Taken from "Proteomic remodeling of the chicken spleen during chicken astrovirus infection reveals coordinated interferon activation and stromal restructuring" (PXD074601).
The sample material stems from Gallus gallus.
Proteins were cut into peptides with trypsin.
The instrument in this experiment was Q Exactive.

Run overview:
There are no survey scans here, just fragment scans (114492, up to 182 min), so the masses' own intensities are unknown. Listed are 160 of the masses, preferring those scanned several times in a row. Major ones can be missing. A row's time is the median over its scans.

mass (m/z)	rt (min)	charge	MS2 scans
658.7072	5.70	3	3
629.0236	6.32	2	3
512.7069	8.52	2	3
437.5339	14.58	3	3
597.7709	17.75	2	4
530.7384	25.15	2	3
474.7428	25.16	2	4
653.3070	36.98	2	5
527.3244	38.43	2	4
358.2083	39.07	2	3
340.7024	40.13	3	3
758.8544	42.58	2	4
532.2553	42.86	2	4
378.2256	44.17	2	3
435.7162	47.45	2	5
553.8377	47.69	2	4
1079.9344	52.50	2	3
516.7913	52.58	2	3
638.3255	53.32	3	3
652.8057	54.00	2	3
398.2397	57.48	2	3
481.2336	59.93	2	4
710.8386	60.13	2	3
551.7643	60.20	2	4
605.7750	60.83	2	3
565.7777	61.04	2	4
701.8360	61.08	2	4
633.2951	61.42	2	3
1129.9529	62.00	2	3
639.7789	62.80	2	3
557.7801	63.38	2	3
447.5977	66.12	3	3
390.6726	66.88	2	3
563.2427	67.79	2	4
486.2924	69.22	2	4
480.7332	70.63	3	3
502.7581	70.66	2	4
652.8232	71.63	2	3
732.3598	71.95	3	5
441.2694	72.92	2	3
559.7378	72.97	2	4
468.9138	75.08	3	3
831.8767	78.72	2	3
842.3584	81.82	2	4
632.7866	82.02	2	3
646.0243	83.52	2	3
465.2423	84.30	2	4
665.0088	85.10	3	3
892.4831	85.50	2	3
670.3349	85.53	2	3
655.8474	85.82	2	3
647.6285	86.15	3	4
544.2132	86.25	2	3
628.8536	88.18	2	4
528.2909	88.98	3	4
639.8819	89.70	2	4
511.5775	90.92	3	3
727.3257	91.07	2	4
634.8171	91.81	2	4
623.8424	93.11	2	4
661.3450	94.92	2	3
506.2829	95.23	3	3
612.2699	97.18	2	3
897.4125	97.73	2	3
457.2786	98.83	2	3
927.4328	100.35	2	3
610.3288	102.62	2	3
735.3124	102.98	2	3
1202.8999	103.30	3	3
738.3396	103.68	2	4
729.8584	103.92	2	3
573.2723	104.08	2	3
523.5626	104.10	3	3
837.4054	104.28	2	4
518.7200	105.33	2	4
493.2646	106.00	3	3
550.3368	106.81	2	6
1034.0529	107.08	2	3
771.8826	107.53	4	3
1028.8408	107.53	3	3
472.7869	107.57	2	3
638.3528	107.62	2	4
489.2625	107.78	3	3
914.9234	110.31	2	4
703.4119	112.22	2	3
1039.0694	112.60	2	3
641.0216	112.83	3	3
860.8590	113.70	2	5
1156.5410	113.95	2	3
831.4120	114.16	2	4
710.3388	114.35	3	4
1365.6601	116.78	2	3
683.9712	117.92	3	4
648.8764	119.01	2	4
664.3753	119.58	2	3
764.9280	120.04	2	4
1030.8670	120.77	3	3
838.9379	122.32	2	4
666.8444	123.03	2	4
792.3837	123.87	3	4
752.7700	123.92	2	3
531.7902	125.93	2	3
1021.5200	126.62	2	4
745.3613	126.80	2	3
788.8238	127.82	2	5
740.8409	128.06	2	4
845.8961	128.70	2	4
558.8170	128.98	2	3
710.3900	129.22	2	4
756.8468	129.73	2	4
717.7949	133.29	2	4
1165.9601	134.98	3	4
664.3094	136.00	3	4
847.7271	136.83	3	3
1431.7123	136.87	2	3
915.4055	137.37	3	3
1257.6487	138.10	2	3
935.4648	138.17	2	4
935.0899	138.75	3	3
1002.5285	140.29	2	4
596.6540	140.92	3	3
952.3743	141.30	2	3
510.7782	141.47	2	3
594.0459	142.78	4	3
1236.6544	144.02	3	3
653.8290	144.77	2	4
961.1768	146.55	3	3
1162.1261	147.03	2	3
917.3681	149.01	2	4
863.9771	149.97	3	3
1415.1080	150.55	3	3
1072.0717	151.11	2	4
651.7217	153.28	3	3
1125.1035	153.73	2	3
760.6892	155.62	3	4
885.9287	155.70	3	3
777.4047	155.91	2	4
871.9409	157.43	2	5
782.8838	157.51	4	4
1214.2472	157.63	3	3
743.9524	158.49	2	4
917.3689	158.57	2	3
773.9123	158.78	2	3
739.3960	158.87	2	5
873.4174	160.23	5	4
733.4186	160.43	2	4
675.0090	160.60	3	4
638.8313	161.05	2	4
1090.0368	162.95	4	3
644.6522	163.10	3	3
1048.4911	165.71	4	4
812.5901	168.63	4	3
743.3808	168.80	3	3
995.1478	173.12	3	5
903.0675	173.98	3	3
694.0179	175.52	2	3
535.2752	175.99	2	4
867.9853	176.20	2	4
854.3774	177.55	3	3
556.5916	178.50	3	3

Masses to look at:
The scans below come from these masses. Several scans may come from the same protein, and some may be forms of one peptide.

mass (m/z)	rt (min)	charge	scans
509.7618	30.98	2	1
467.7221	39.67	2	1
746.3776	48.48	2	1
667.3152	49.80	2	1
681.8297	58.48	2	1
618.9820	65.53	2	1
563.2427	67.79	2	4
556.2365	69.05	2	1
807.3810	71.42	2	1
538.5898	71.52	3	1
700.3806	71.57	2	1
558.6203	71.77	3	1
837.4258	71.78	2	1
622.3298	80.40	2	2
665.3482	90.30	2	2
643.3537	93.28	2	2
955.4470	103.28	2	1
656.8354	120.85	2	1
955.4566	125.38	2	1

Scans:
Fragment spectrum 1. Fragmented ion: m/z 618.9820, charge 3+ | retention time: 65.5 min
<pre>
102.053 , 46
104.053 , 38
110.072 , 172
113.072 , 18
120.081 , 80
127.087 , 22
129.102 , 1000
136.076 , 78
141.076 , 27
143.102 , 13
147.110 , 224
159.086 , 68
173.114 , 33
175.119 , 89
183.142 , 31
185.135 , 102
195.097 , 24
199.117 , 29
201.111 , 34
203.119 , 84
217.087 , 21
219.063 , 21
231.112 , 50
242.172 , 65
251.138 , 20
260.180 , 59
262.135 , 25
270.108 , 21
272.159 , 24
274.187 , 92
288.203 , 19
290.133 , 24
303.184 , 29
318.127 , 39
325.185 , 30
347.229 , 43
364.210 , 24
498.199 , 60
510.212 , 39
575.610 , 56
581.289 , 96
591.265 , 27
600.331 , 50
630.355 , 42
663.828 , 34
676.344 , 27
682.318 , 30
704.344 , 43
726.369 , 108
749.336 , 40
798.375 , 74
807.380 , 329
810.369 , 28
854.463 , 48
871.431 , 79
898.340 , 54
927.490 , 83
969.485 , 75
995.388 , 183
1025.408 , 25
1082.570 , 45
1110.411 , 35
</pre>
Proposed sequence: LKGTEDELDKYSESLK
ID confidence: almost certain, 99%
Runners-up: n/a
From: Tropomyosin alpha-1 chain (TPM1, P04268)
Ions assigned:
- 129.102: y1-H2O
- 136.076: immonium Y
- 147.110: y1
- 347.229: y3
- 581.289: y15+++
- 663.828: y11++
- 726.369: y6
- 798.375: b14++
- 807.380: y14++
- 854.463: y7
- 871.431: y15++
- 969.485: y8
- 1082.570: y9

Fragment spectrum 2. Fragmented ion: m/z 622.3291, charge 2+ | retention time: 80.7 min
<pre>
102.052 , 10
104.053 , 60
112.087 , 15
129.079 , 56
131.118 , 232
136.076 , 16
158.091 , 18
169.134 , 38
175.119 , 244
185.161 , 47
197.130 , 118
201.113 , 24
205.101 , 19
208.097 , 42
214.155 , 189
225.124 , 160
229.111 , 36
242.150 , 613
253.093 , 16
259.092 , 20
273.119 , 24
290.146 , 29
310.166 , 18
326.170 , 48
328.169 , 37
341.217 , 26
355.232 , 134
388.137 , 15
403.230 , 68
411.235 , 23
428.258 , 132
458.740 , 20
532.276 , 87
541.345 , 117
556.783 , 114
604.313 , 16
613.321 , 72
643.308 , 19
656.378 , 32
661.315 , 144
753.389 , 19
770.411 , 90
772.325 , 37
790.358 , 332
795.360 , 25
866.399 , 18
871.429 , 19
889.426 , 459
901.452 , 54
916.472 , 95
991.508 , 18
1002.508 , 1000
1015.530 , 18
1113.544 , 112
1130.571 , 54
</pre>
Proposed sequence: IQLVEEELDR
ID confidence: almost certain, 99%
Runners-up: n/a
From: Tropomyosin alpha-1 chain (TPM1, P04268) (or a close relative)
Ions assigned:
- 112.087: immonium R-NH3
- 158.091: y1-NH3
- 175.119: y1
- 214.155: a2
- 225.124: b2-NH3
- 242.150: b2
- 259.092: int EE
- 273.119: y2-NH3
- 290.146: y2
- 341.217: int QLV
- 355.232: b3
- 388.137: int EEE
- 403.230: y3
- 532.276: y4
- 556.783: y9-H2O++
- 613.321: precursor-H2O++
- 643.308: y5-H2O
- 661.315: y5
- 790.358: y6
- 889.426: y7
- 1002.508: y8
- 1113.544: y9-NH3
- 1130.571: y9

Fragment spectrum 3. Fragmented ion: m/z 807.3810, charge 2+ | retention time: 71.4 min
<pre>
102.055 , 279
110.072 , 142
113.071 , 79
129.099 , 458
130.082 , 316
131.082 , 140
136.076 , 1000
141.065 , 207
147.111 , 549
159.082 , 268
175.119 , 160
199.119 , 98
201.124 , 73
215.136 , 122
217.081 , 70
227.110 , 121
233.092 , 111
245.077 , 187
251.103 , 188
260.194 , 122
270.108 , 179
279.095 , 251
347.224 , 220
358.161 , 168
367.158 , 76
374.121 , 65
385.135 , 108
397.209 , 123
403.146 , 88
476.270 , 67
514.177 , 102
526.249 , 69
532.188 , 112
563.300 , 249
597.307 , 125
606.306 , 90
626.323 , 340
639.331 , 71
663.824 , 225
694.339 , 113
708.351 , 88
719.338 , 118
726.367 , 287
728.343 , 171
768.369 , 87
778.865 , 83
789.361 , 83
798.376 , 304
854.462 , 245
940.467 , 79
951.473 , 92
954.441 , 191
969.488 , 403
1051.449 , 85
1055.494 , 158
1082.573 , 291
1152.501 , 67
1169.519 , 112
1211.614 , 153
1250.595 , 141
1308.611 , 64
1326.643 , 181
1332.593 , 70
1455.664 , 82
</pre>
Against scan 1, the neutral mass is about 241.18 Da lighter. Recurring here: that scan's y1, y3, y6, y7, y8, y9 and y11++.
Proposed sequence: GTEDELDKYSESLK
ID confidence: almost certain, 99%
Runners-up: n/a
From: Tropomyosin alpha-1 chain (TPM1, P04268)
Ions assigned:
- 102.055: immonium E
- 131.082: a2
- 136.076: immonium Y
- 141.065: b2-H2O
- 147.111: y1
- 201.124: int SL
- 217.081: int SE
- 233.092: int YS-H2O
- 245.077: int ED
- 251.103: int YS
- 260.194: y2
- 270.108: b3-H2O
- 347.224: y3
- 358.161: int DEL
- 374.121: int EDE
- 385.135: b4-H2O
- 403.146: b4
- 476.270: y4
- 514.177: b5-H2O
- 532.188: b5
- 563.300: y5
- 597.307: y10-H2O++
- 606.306: y10++
- 663.824: y11++
- 708.351: y6-H2O
- 719.338: y12-H2O++
- 726.367: y6
- 728.343: y12++
- 778.865: y13++
- 798.376: precursor-H2O++
- 854.462: y7
- 951.473: y8-H2O
- 969.488: y8
- 1051.449: b9
- 1082.573: y9
- 1211.614: y10
- 1308.611: y11-H2O
- 1326.643: y11
- 1455.664: y12

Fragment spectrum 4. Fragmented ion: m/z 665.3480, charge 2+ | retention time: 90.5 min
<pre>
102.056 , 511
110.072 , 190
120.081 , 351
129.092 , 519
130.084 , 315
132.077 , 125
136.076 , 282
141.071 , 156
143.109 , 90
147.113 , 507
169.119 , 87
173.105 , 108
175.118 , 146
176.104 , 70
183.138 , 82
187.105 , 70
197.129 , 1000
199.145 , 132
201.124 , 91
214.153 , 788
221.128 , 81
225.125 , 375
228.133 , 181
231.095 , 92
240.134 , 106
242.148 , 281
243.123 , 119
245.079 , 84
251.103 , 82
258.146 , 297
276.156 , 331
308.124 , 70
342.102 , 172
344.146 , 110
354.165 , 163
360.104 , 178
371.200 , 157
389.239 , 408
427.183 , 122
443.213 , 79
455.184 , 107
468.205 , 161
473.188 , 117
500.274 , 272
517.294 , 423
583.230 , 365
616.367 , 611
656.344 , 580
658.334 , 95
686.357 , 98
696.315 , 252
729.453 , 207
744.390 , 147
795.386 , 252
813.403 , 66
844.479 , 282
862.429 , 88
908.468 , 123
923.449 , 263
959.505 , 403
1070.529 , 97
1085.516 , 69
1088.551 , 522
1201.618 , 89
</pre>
Proposed sequence: QLEDDIVQLEK
ID confidence: almost certain, 99%
Runners-up: n/a
From: a variant or close relative of Tropomyosin alpha-1 chain (TPM1, P04268)
Ions assigned:
- 102.056: immonium E
- 130.084: y1-NH3
- 147.113: y1
- 214.153: a2
- 225.125: b2-NH3
- 228.133: int VQ
- 242.148: b2
- 245.079: int ED
- 258.146: y2-H2O
- 276.156: y2
- 344.146: int DDI
- 354.165: b3-NH3
- 360.104: int EDD
- 389.239: y3
- 443.213: int DDIV
- 468.205: b4-H2O
- 473.188: int LEDD
- 500.274: y4-NH3
- 517.294: y4
- 583.230: b5-H2O
- 616.367: y5
- 656.344: precursor-H2O++
- 696.315: b6-H2O
- 729.453: y6
- 795.386: b7-H2O
- 813.403: b7
- 844.479: y7
- 923.449: b8-H2O
- 959.505: y8
- 1070.529: y9-H2O
- 1088.551: y9
- 1201.618: y10

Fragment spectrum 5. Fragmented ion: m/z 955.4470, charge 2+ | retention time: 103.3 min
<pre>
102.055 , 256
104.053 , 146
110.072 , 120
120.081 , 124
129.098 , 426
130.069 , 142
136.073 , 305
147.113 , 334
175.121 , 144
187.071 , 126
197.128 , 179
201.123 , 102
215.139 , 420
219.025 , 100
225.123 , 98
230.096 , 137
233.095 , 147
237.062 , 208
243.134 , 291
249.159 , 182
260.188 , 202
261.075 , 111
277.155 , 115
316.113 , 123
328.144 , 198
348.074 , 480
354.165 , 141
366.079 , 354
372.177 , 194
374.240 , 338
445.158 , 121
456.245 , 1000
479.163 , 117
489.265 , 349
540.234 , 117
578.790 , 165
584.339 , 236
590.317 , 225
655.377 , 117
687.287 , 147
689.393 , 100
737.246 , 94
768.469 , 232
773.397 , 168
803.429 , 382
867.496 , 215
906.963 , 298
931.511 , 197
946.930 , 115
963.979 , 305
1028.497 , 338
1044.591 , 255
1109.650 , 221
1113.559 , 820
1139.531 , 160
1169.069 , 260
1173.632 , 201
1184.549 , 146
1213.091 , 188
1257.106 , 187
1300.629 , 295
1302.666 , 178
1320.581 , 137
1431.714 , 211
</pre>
Proposed sequence: C(mmts)SELEEELKNVTN(deam)NLK
ID confidence: almost certain, 98%
Runners-up: n/a
From: a variant or close relative of Tropomyosin alpha-1 chain (TPM1, P04268)
Ions assigned:
- 102.055: immonium E
- 147.113: y1
- 219.025: b2-H2O
- 348.074: b3-H2O
- 354.165: int ELE-H2O
- 366.079: b3
- 372.177: int ELE
- 374.240: y3
- 479.163: b4
- 489.265: y4
- 590.317: y5
- 689.393: y6
- 737.246: b6
- 803.429: y7
- 931.511: y8
- 946.930: precursor-NH3++
- 1044.591: y9
- 1173.632: y10
- 1302.666: y11
- 1320.581: b11
- 1431.714: y12

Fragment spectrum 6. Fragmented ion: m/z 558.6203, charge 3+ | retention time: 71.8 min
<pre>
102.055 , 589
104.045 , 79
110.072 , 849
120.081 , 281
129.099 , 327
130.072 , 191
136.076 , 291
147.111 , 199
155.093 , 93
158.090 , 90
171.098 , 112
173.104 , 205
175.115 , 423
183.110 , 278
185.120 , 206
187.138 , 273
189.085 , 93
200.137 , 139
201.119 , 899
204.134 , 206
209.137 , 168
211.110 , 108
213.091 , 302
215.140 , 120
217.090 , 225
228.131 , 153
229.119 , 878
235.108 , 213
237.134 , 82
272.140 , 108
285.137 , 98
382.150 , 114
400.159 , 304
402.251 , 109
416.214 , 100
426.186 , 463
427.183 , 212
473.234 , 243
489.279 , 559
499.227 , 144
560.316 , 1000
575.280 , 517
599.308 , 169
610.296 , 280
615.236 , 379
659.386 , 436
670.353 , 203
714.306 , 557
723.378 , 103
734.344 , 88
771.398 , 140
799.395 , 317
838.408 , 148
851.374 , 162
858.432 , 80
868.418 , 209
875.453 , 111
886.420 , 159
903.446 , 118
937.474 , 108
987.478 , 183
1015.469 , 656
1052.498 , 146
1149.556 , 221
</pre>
Proposed sequence: ALREEAESEVASLNR
ID confidence: almost certain, 99%
Runners-up: n/a
From: a variant or close relative of Tropomyosin alpha-1 chain (TPM1, P04268)
Ions assigned:
- 102.055: immonium E
- 158.090: y1-NH3
- 272.140: y2-NH3
- 402.251: y3
- 489.279: y4
- 499.227: b9-H2O++
- 560.316: y5
- 599.308: b5
- 659.386: y6
- 670.353: b6
- 771.398: y7-NH3
- 799.395: b7
- 858.432: y8-NH3
- 868.418: b8-H2O
- 875.453: y8
- 886.420: b8
- 987.478: y9-NH3
- 1015.469: b9

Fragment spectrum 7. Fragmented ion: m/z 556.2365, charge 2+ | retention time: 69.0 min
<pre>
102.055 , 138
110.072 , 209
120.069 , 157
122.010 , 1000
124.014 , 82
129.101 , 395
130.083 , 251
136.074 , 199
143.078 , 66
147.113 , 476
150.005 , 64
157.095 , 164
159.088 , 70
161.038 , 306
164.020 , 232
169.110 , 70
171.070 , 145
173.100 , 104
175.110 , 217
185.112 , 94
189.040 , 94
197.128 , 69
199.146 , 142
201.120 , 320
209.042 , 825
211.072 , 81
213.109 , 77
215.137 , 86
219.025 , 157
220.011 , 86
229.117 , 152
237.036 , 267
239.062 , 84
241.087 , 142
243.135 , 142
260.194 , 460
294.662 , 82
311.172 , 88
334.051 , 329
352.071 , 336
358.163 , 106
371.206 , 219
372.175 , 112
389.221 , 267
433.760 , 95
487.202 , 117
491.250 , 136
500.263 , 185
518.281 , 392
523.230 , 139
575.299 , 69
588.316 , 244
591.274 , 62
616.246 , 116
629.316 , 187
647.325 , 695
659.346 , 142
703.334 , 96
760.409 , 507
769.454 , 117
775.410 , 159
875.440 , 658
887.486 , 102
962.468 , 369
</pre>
Proposed sequence: C(mmts)SDLEEELK
ID confidence: almost certain, 99%
Runners-up: n/a
From: a variant or close relative of Tropomyosin alpha-1 chain (TPM1, P04268)
Ions assigned:
- 102.055: immonium E
- 122.010: a1
- 129.101: y1-H2O
- 147.113: y1
- 209.042: a2
- 215.137: int LE-CO
- 219.025: b2-H2O
- 229.117: int DL
- 237.036: b2
- 243.135: int LE
- 260.194: y2
- 334.051: b3-H2O
- 358.163: int DLE
- 372.175: int LEE
- 487.202: int DLEE
- 518.281: y4
- 629.316: y5-H2O
- 647.325: y5
- 760.409: y6
- 875.440: y7
- 962.468: y8

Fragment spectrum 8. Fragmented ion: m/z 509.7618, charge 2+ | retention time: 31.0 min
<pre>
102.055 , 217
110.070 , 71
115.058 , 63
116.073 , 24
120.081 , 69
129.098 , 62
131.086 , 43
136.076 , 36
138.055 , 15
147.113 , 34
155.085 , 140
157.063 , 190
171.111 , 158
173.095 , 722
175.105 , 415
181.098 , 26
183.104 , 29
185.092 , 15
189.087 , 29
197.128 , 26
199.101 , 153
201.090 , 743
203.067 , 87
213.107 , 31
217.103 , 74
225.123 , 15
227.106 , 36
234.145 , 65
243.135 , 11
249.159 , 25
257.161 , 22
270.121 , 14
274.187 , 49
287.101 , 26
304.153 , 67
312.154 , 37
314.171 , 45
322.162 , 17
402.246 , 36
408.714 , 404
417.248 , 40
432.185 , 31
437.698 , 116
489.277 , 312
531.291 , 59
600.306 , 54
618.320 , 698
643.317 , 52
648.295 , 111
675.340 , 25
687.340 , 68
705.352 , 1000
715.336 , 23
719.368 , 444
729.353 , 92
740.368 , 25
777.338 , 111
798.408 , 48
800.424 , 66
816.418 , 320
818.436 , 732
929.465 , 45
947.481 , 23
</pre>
Proposed sequence: AELSESQVR
ID confidence: almost certain, 99%
Runners-up: n/a
From: a variant or close relative of Tropomyosin alpha-1 chain (TPM1, P04268)
Ions assigned:
- 102.055: immonium E
- 225.123: int EL-H2O
- 243.135: int EL
- 257.161: y2-NH3
- 274.187: y2
- 314.171: b3
- 402.246: y3
- 489.277: y4
- 600.306: y5-H2O
- 618.320: y5
- 687.340: y6-H2O
- 705.352: y6
- 800.424: y7-H2O
- 818.436: y7
- 929.465: y8-H2O
- 947.481: y8
Probable co-eluting peptide: SDPTSNLER, charge 2, m/z 509.74; its peaks: b2 203.067, y3 417.248, y4 531.291, y6 719.368, y7 816.418

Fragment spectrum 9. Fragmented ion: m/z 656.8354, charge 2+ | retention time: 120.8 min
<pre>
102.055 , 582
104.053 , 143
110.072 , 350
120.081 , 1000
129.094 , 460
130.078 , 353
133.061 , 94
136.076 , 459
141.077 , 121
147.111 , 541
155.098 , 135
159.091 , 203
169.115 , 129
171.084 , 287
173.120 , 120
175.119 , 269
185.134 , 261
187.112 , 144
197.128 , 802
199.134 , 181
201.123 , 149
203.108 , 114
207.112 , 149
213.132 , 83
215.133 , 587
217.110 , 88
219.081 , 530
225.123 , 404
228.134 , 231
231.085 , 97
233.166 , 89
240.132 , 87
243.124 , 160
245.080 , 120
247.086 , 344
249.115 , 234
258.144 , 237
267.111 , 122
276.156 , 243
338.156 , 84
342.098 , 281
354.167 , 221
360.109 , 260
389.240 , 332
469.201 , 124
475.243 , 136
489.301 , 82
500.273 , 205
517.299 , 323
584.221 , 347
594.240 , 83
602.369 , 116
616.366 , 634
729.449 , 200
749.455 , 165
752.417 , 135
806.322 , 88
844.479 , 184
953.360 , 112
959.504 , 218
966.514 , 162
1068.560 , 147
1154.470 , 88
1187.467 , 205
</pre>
Compared with scan 4, this peptide measures about 17.03 Da lighter. Recurring here: scan 4's y1, y2, y3, y4, y5, y6, y7 and y8. Shifted by that mass: scan 4's b2 to 225.123.
Proposed sequence: (pyro)-QLEDDIVQLEK
ID confidence: almost certain, 99%
Runners-up: n/a
From: a variant or close relative of Tropomyosin alpha-1 chain (TPM1, P04268)
Ions assigned:
- 102.055: immonium E
- 147.111: y1
- 197.128: a2
- 207.112: b2-H2O
- 225.123: b2
- 258.144: y2-H2O
- 276.156: y2
- 354.167: b3
- 389.240: y3
- 500.273: y4-NH3
- 517.299: y4
- 584.221: b5
- 616.366: y5
- 729.449: y6
- 844.479: y7
- 959.504: y8

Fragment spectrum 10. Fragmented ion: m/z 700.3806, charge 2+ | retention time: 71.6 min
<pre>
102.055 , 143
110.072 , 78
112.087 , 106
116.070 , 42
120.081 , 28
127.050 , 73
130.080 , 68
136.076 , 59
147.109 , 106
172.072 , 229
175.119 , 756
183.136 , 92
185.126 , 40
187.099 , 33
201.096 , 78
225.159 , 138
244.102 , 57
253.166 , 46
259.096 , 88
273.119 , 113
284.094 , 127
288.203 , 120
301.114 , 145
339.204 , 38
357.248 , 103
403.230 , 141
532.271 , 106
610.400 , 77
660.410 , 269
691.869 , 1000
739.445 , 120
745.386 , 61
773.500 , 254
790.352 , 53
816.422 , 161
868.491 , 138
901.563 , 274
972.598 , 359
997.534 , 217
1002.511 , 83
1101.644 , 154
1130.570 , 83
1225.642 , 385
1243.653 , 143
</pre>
Against scan 2, the neutral mass is about 156.10 Da heavier. Shared peaks include scan 2's y1, y3, y4, y6, y8 and y9.
Proposed sequence: RIQLVEEELDR
ID confidence: almost certain, 99%
Runners-up: n/a
From: Tropomyosin alpha-1 chain (TPM1, P04268) (or a close relative)
Ions assigned:
- 102.055: immonium E
- 112.087: immonium R-NH3
- 175.119: y1
- 253.166: b2-NH3
- 273.119: y2-NH3
- 403.230: y3
- 532.271: y4
- 610.400: b5
- 691.869: precursor-NH3++
- 739.445: b6
- 790.352: y6
- 868.491: b7
- 997.534: b8
- 1002.511: y8
- 1130.570: y9
- 1225.642: b10
- 1243.653: y10

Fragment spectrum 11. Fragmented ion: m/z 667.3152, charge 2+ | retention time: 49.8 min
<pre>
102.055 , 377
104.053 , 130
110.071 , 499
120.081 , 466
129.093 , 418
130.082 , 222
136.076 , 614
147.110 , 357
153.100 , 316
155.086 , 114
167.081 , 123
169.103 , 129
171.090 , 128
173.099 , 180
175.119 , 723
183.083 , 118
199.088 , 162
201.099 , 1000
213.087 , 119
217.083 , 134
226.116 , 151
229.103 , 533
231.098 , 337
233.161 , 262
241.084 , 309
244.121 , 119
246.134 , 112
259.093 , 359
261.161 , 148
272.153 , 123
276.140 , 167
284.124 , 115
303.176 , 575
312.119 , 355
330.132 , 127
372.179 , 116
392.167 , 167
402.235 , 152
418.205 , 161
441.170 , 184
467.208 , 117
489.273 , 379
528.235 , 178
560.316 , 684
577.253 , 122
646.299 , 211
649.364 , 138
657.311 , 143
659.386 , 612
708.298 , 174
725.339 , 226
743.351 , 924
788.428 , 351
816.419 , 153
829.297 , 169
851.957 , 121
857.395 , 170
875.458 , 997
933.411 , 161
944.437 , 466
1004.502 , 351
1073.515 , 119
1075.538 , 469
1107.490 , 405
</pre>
Compared with scan 6, the neutral mass is about 340.22 Da lighter. Shared peaks include scan 6's y4, y5, y6 and y8. Moved by the same mass: that scan's b6 to 330.132 (b3 here).
Proposed sequence: EEAESEVASLNR
ID confidence: almost certain, 99%
Runners-up: n/a
From: a variant or close relative of Tropomyosin alpha-1 chain (TPM1, P04268)
Ions assigned:
- 102.055: a1
- 175.119: y1
- 231.098: a2
- 241.084: b2-H2O
- 259.093: b2
- 312.119: b3-H2O
- 330.132: b3
- 489.273: y4
- 560.316: y5
- 659.386: y6
- 788.428: y7
- 875.458: y8
- 1004.502: y9
- 1075.538: y10

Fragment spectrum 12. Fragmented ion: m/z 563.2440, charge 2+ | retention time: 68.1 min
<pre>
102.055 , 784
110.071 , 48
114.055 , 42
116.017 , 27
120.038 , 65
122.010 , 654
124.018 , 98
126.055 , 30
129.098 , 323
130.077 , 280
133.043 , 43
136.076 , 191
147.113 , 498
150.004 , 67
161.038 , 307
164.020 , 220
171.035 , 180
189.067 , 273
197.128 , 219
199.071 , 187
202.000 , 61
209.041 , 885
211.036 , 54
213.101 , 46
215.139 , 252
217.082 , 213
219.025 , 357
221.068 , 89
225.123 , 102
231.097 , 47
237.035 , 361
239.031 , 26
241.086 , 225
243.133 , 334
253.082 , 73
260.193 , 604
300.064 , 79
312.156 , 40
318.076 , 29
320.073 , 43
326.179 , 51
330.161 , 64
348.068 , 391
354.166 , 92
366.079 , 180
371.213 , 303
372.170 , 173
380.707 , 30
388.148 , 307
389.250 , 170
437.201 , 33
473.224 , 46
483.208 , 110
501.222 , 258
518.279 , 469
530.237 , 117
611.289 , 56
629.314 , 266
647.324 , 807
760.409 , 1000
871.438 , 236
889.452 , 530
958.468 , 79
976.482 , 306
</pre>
Proposed sequence: C(mmts)SELEEELK
ID confidence: almost certain, 99%
Runners-up: n/a
From: a variant or close relative of Tropomyosin alpha-1 chain (TPM1, P04268)
Ions assigned:
- 102.055: immonium E
- 122.010: a1
- 147.113: y1
- 199.071: int SE-H2O
- 209.041: a2
- 215.139: int EL-CO
- 217.082: int SE
- 219.025: b2-H2O
- 225.123: int EL-H2O
- 237.035: b2
- 243.133: int EL
- 348.068: b3-H2O
- 366.079: b3
- 380.707: y6++
- 501.222: int ELEE
- 518.279: y4
- 629.314: y5-H2O
- 647.324: y5
- 760.409: y6
- 871.438: y7-H2O
- 889.452: y7
- 958.468: y8-H2O
- 976.482: y8

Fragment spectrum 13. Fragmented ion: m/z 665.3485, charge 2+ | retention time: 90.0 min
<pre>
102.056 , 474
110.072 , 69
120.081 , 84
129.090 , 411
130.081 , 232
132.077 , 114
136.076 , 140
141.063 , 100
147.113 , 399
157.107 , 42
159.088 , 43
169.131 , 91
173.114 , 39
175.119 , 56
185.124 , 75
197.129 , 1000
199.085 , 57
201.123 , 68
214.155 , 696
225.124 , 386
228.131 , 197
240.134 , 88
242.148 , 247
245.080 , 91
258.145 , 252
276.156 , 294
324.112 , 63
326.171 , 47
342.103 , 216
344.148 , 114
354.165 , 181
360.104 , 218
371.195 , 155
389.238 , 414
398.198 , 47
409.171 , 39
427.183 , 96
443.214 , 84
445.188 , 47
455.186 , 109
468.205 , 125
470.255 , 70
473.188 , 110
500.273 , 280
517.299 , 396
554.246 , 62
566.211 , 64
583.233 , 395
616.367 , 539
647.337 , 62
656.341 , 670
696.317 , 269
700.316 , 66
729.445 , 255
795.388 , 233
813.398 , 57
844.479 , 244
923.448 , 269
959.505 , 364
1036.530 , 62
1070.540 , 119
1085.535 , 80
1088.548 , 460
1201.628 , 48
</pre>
The same precursor as scan 4. The peaks in common include scan 4's y3, y4, y5, y6, y7, y8, y9 and y10.
Proposed sequence: QLEDDIVQLEK
ID confidence: almost certain, 99%
Runners-up: n/a
From: a variant or close relative of Tropomyosin alpha-1 chain (TPM1, P04268)
Ions assigned:
- 102.056: immonium E
- 147.113: y1
- 214.155: a2
- 225.124: b2-NH3
- 242.148: b2
- 258.145: y2-H2O
- 276.156: y2
- 344.148: int DDI
- 354.165: b3-NH3
- 360.104: int EDD
- 371.195: b3
- 389.238: y3
- 443.214: int DDIV
- 468.205: b4-H2O
- 473.188: int LEDD
- 500.273: y4-NH3
- 517.299: y4
- 583.233: b5-H2O
- 616.367: y5
- 656.341: precursor-H2O++
- 696.317: b6-H2O
- 729.445: y6
- 795.388: b7-H2O
- 813.398: b7
- 844.479: y7
- 923.448: b8-H2O
- 959.505: y8
- 1036.530: b9-H2O
- 1070.540: y9-H2O
- 1088.548: y9
- 1201.628: y10

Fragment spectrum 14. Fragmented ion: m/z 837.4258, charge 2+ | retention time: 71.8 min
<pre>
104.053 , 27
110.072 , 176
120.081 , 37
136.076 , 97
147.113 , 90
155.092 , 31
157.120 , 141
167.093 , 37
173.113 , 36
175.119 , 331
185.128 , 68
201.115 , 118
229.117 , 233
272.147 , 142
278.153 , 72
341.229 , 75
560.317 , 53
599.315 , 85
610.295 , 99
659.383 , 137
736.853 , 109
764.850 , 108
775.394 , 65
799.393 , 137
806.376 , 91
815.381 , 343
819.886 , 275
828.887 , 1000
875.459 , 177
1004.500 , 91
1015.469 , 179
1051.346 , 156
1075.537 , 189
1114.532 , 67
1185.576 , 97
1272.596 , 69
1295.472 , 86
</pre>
The same neutral mass as scan 6, in a different charge state and at about the same time. The peaks in common include that scan's b5, b7, b9, y5, y6 and y8.
Proposed sequence: ALREEAESEVASLNR
ID confidence: almost certain, 99%
Runners-up: n/a
From: a variant or close relative of Tropomyosin alpha-1 chain (TPM1, P04268)
Ions assigned:
- 175.119: y1
- 185.128: b2
- 341.229: b3
- 560.317: y5
- 599.315: b5
- 659.383: y6
- 736.853: y13-NH3++
- 799.393: b7
- 875.459: y8
- 1004.500: y9
- 1015.469: b9
- 1075.537: y10
- 1114.532: b10
- 1185.576: b11
- 1272.596: b12

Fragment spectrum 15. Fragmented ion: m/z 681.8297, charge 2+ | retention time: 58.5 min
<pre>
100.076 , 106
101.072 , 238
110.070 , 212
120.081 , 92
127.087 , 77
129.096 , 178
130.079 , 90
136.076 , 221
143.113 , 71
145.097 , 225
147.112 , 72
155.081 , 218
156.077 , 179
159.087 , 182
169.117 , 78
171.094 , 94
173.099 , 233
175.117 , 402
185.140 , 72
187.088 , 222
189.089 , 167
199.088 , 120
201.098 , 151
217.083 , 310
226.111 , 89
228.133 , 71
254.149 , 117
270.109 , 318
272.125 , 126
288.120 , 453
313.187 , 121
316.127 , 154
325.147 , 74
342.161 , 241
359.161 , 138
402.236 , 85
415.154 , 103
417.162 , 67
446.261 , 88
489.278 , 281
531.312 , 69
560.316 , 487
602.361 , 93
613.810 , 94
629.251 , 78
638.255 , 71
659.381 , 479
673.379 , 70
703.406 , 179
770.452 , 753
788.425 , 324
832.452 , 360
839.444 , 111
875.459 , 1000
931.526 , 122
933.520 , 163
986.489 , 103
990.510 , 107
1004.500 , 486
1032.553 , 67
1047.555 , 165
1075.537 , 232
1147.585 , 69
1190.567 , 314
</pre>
Proposed sequence: ATDAESEVASLNR
ID confidence: almost certain, 99%
Runners-up: n/a
From: Tropomyosin alpha-1 chain (TPM1, P04268)
Ions assigned:
- 145.097: a2
- 155.081: b2-H2O
- 175.117: y1
- 189.089: int TD-CO
- 217.083: int TD
- 228.133: int LN
- 270.109: b3-H2O
- 288.120: b3
- 359.161: b4
- 417.162: int TDAE
- 489.278: y4
- 560.316: y5
- 659.381: y6
- 788.425: y7
- 875.459: y8
- 986.489: y9-H2O
- 1004.500: y9
- 1075.537: y10
- 1190.567: y11

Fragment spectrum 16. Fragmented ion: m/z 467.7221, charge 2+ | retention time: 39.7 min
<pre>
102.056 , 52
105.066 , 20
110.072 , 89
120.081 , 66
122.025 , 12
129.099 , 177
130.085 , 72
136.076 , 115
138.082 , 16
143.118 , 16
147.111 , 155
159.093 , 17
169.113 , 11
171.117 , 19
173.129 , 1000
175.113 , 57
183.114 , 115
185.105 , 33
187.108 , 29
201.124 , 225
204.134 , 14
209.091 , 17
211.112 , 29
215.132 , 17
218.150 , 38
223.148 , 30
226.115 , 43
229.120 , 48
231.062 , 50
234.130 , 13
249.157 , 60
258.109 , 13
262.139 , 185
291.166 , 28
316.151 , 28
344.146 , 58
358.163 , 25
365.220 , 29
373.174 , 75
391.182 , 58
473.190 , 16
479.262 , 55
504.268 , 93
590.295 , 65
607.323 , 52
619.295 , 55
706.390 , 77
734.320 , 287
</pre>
Proposed sequence: SIDDLEDK
ID confidence: almost certain, 99%
Runners-up: n/a
From: a variant or close relative of Tropomyosin alpha-1 chain (TPM1, P04268)
Ions assigned:
- 102.056: immonium E
- 130.085: y1-NH3
- 147.111: y1
- 173.129: a2
- 183.114: b2-H2O
- 201.124: b2
- 231.062: int DD
- 262.139: y2
- 316.151: b3
- 344.146: int IDD
- 358.163: int DLE
- 373.174: y3-H2O
- 391.182: y3
- 473.190: int DDLE
- 504.268: y4
- 619.295: y5
- 734.320: y6
Probable co-eluting peptide: EVVQNFAK, charge 2, m/z 467.75; its peaks: y2 218.150, b2 229.120, y3 365.220, y4 479.262, y5 607.323, y6 706.390

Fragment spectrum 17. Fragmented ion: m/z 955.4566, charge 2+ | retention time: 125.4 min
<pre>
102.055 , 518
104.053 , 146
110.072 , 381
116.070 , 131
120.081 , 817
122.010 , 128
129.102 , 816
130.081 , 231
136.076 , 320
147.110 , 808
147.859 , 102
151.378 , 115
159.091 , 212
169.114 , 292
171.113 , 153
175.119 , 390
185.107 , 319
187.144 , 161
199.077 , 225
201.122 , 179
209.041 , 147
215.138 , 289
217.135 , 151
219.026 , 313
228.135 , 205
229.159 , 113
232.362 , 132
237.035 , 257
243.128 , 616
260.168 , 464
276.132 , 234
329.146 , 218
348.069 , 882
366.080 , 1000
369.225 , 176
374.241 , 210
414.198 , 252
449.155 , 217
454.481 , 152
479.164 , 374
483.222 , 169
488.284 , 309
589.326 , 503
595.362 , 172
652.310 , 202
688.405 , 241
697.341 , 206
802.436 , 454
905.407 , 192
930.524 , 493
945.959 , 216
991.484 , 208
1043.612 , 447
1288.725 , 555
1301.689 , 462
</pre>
Proposed sequence: C(mmts)SELEEELKNVTNNLK picked at isotope +1
ID confidence: almost certain, 99%
Runners-up: n/a
From: a variant or close relative of Tropomyosin alpha-1 chain (TPM1, P04268)
Ions assigned:
- 102.055: immonium E
- 122.010: a1
- 129.102: y1-H2O
- 147.110: y1
- 201.122: int VT
- 209.041: a2
- 219.026: b2-H2O
- 237.035: b2
- 348.069: b3-H2O
- 366.080: b3
- 374.241: y3
- 479.164: b4
- 488.284: y4
- 589.326: y5
- 688.405: y6
- 802.436: y7
- 930.524: y8
- 945.959: precursor-H2O++
- 1043.612: y9
- 1301.689: y11

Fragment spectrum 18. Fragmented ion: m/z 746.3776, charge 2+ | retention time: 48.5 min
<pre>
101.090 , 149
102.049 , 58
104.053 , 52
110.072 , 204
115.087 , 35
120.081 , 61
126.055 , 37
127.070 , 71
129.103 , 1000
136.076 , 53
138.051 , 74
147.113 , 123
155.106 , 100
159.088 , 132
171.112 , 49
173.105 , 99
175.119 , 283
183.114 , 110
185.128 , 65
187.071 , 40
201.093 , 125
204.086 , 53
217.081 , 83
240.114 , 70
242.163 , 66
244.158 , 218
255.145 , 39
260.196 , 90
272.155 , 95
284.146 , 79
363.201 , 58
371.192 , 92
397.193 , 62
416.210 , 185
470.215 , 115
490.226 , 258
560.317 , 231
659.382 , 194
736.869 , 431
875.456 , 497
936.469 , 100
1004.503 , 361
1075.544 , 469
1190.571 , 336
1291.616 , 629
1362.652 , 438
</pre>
Proposed sequence: KATDAESEVASLNR picked at isotope +1
ID confidence: almost certain, 99%
Runners-up: n/a
From: Tropomyosin alpha-1 chain (TPM1, P04268)
Ions assigned:
- 171.112: int VA
- 175.119: y1
- 183.114: b2-NH3
- 187.071: int DA
- 217.081: int TD
- 416.210: b4
- 560.317: y5
- 659.382: y6
- 736.869: precursor-H2O++
- 875.456: y8
- 1004.503: y9
- 1075.544: y10
- 1190.571: y11
- 1291.616: y12
- 1362.652: y13

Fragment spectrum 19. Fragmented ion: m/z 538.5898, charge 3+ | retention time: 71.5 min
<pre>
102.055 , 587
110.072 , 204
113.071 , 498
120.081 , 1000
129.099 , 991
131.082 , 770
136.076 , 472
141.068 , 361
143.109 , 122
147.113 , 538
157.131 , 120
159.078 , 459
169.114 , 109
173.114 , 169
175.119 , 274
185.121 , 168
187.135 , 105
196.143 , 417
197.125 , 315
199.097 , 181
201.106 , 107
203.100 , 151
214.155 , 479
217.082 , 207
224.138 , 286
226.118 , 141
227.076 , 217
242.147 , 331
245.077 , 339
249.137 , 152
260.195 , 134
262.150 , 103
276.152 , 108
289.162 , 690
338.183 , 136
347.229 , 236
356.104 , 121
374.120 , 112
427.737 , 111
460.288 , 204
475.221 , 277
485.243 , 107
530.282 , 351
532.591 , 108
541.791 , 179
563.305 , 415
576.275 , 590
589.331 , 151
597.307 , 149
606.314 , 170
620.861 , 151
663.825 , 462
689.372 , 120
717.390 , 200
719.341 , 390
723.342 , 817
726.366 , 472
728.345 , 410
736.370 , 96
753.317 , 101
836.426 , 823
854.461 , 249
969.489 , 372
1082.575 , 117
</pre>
The same neutral mass as scan 3, in a different charge state and at about the same time. The peaks in common include that scan's y5, y6, y7, y8, y9, y10++, y11++ and y12++.
Proposed sequence: GTEDELDKYSESLK
ID confidence: almost certain, 99%
Runners-up: n/a
From: Tropomyosin alpha-1 chain (TPM1, P04268)
Ions assigned:
- 102.055: immonium E
- 131.082: a2
- 136.076: immonium Y
- 141.068: b2-H2O
- 147.113: y1
- 159.078: b2
- 260.195: y2
- 347.229: y3
- 374.120: int EDE
- 427.737: y7++
- 485.243: y8++
- 532.591: precursor-H2O+++
- 541.791: y9++
- 563.305: y5
- 597.307: y10-H2O++
- 606.314: y10++
- 663.825: y11++
- 719.341: y12-H2O++
- 726.366: y6
- 728.345: y12++
- 854.461: y7
- 969.489: y8
- 1082.575: y9

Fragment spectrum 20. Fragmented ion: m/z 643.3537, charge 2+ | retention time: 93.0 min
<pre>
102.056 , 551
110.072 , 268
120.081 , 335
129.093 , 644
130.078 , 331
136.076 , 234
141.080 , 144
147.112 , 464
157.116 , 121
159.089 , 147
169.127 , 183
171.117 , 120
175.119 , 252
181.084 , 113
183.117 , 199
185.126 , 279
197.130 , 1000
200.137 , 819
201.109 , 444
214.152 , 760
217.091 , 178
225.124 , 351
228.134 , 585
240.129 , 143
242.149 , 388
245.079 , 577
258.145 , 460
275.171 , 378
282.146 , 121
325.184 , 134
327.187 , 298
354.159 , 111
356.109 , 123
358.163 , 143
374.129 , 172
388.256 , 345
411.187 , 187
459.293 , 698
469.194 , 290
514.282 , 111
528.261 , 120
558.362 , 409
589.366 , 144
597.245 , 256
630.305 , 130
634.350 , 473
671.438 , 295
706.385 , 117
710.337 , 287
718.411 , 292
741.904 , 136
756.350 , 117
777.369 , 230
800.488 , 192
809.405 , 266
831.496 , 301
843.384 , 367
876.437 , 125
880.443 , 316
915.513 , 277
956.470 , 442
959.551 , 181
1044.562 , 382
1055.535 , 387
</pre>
Proposed sequence: QLEDELVALQK
ID confidence: almost certain, 99%
Runners-up: n/a
From: Tropomyosin alpha-1 chain (TPM1, P04268)
Ions assigned:
- 102.056: immonium E
- 147.112: y1
- 214.152: a2
- 225.124: b2-NH3
- 242.149: b2
- 258.145: y2-NH3
- 275.171: y2
- 358.163: int LED
- 388.256: y3
- 459.293: y4
- 469.194: b4-NH3
- 558.362: y5
- 597.245: b5-H2O
- 634.350: precursor-H2O++
- 671.438: y6
- 710.337: b6-H2O
- 800.488: y7
- 809.405: b7-H2O
- 880.443: b8-H2O
- 915.513: y8
- 1044.562: y9

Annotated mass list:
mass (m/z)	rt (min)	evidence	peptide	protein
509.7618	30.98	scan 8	AELSESQVR	a variant or close relative of TPM1
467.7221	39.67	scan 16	SIDDLEDK	a variant or close relative of TPM1
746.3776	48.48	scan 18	KATDAESEVASLNR picked at isotope +1	TPM1
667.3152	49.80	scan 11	EEAESEVASLNR	a variant or close relative of TPM1
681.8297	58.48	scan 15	ATDAESEVASLNR	TPM1
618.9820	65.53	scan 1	LKGTEDELDKYSESLK	TPM1
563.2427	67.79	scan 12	C(mmts)SELEEELK	a variant or close relative of TPM1
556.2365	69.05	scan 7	C(mmts)SDLEEELK	a variant or close relative of TPM1
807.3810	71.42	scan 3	GTEDELDKYSESLK	TPM1
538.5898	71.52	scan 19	GTEDELDKYSESLK	TPM1
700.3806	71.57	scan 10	RIQLVEEELDR	TPM1 (or a close relative)
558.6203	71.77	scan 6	ALREEAESEVASLNR	a variant or close relative of TPM1
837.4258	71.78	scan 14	ALREEAESEVASLNR	a variant or close relative of TPM1
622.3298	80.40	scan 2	IQLVEEELDR	TPM1 (or a close relative)
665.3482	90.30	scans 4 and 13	QLEDDIVQLEK	a variant or close relative of TPM1
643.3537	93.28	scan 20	QLEDELVALQK	TPM1
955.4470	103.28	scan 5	C(mmts)SELEEELKNVTN(deam)NLK	a variant or close relative of TPM1
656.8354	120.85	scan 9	(pyro)-QLEDDIVQLEK	a variant or close relative of TPM1
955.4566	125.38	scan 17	C(mmts)SELEEELKNVTNNLK picked at isotope +1	a variant or close relative of TPM1

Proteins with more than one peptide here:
- Scans 1, 2, 3, 4, 5, 6, 7, 8, 9, 10, 11, 12, 13, 14, 15, 16, 17, 18, 19 and 20: 15 peptides of Tropomyosin alpha-1 chain (TPM1, P04268) or of its close relatives.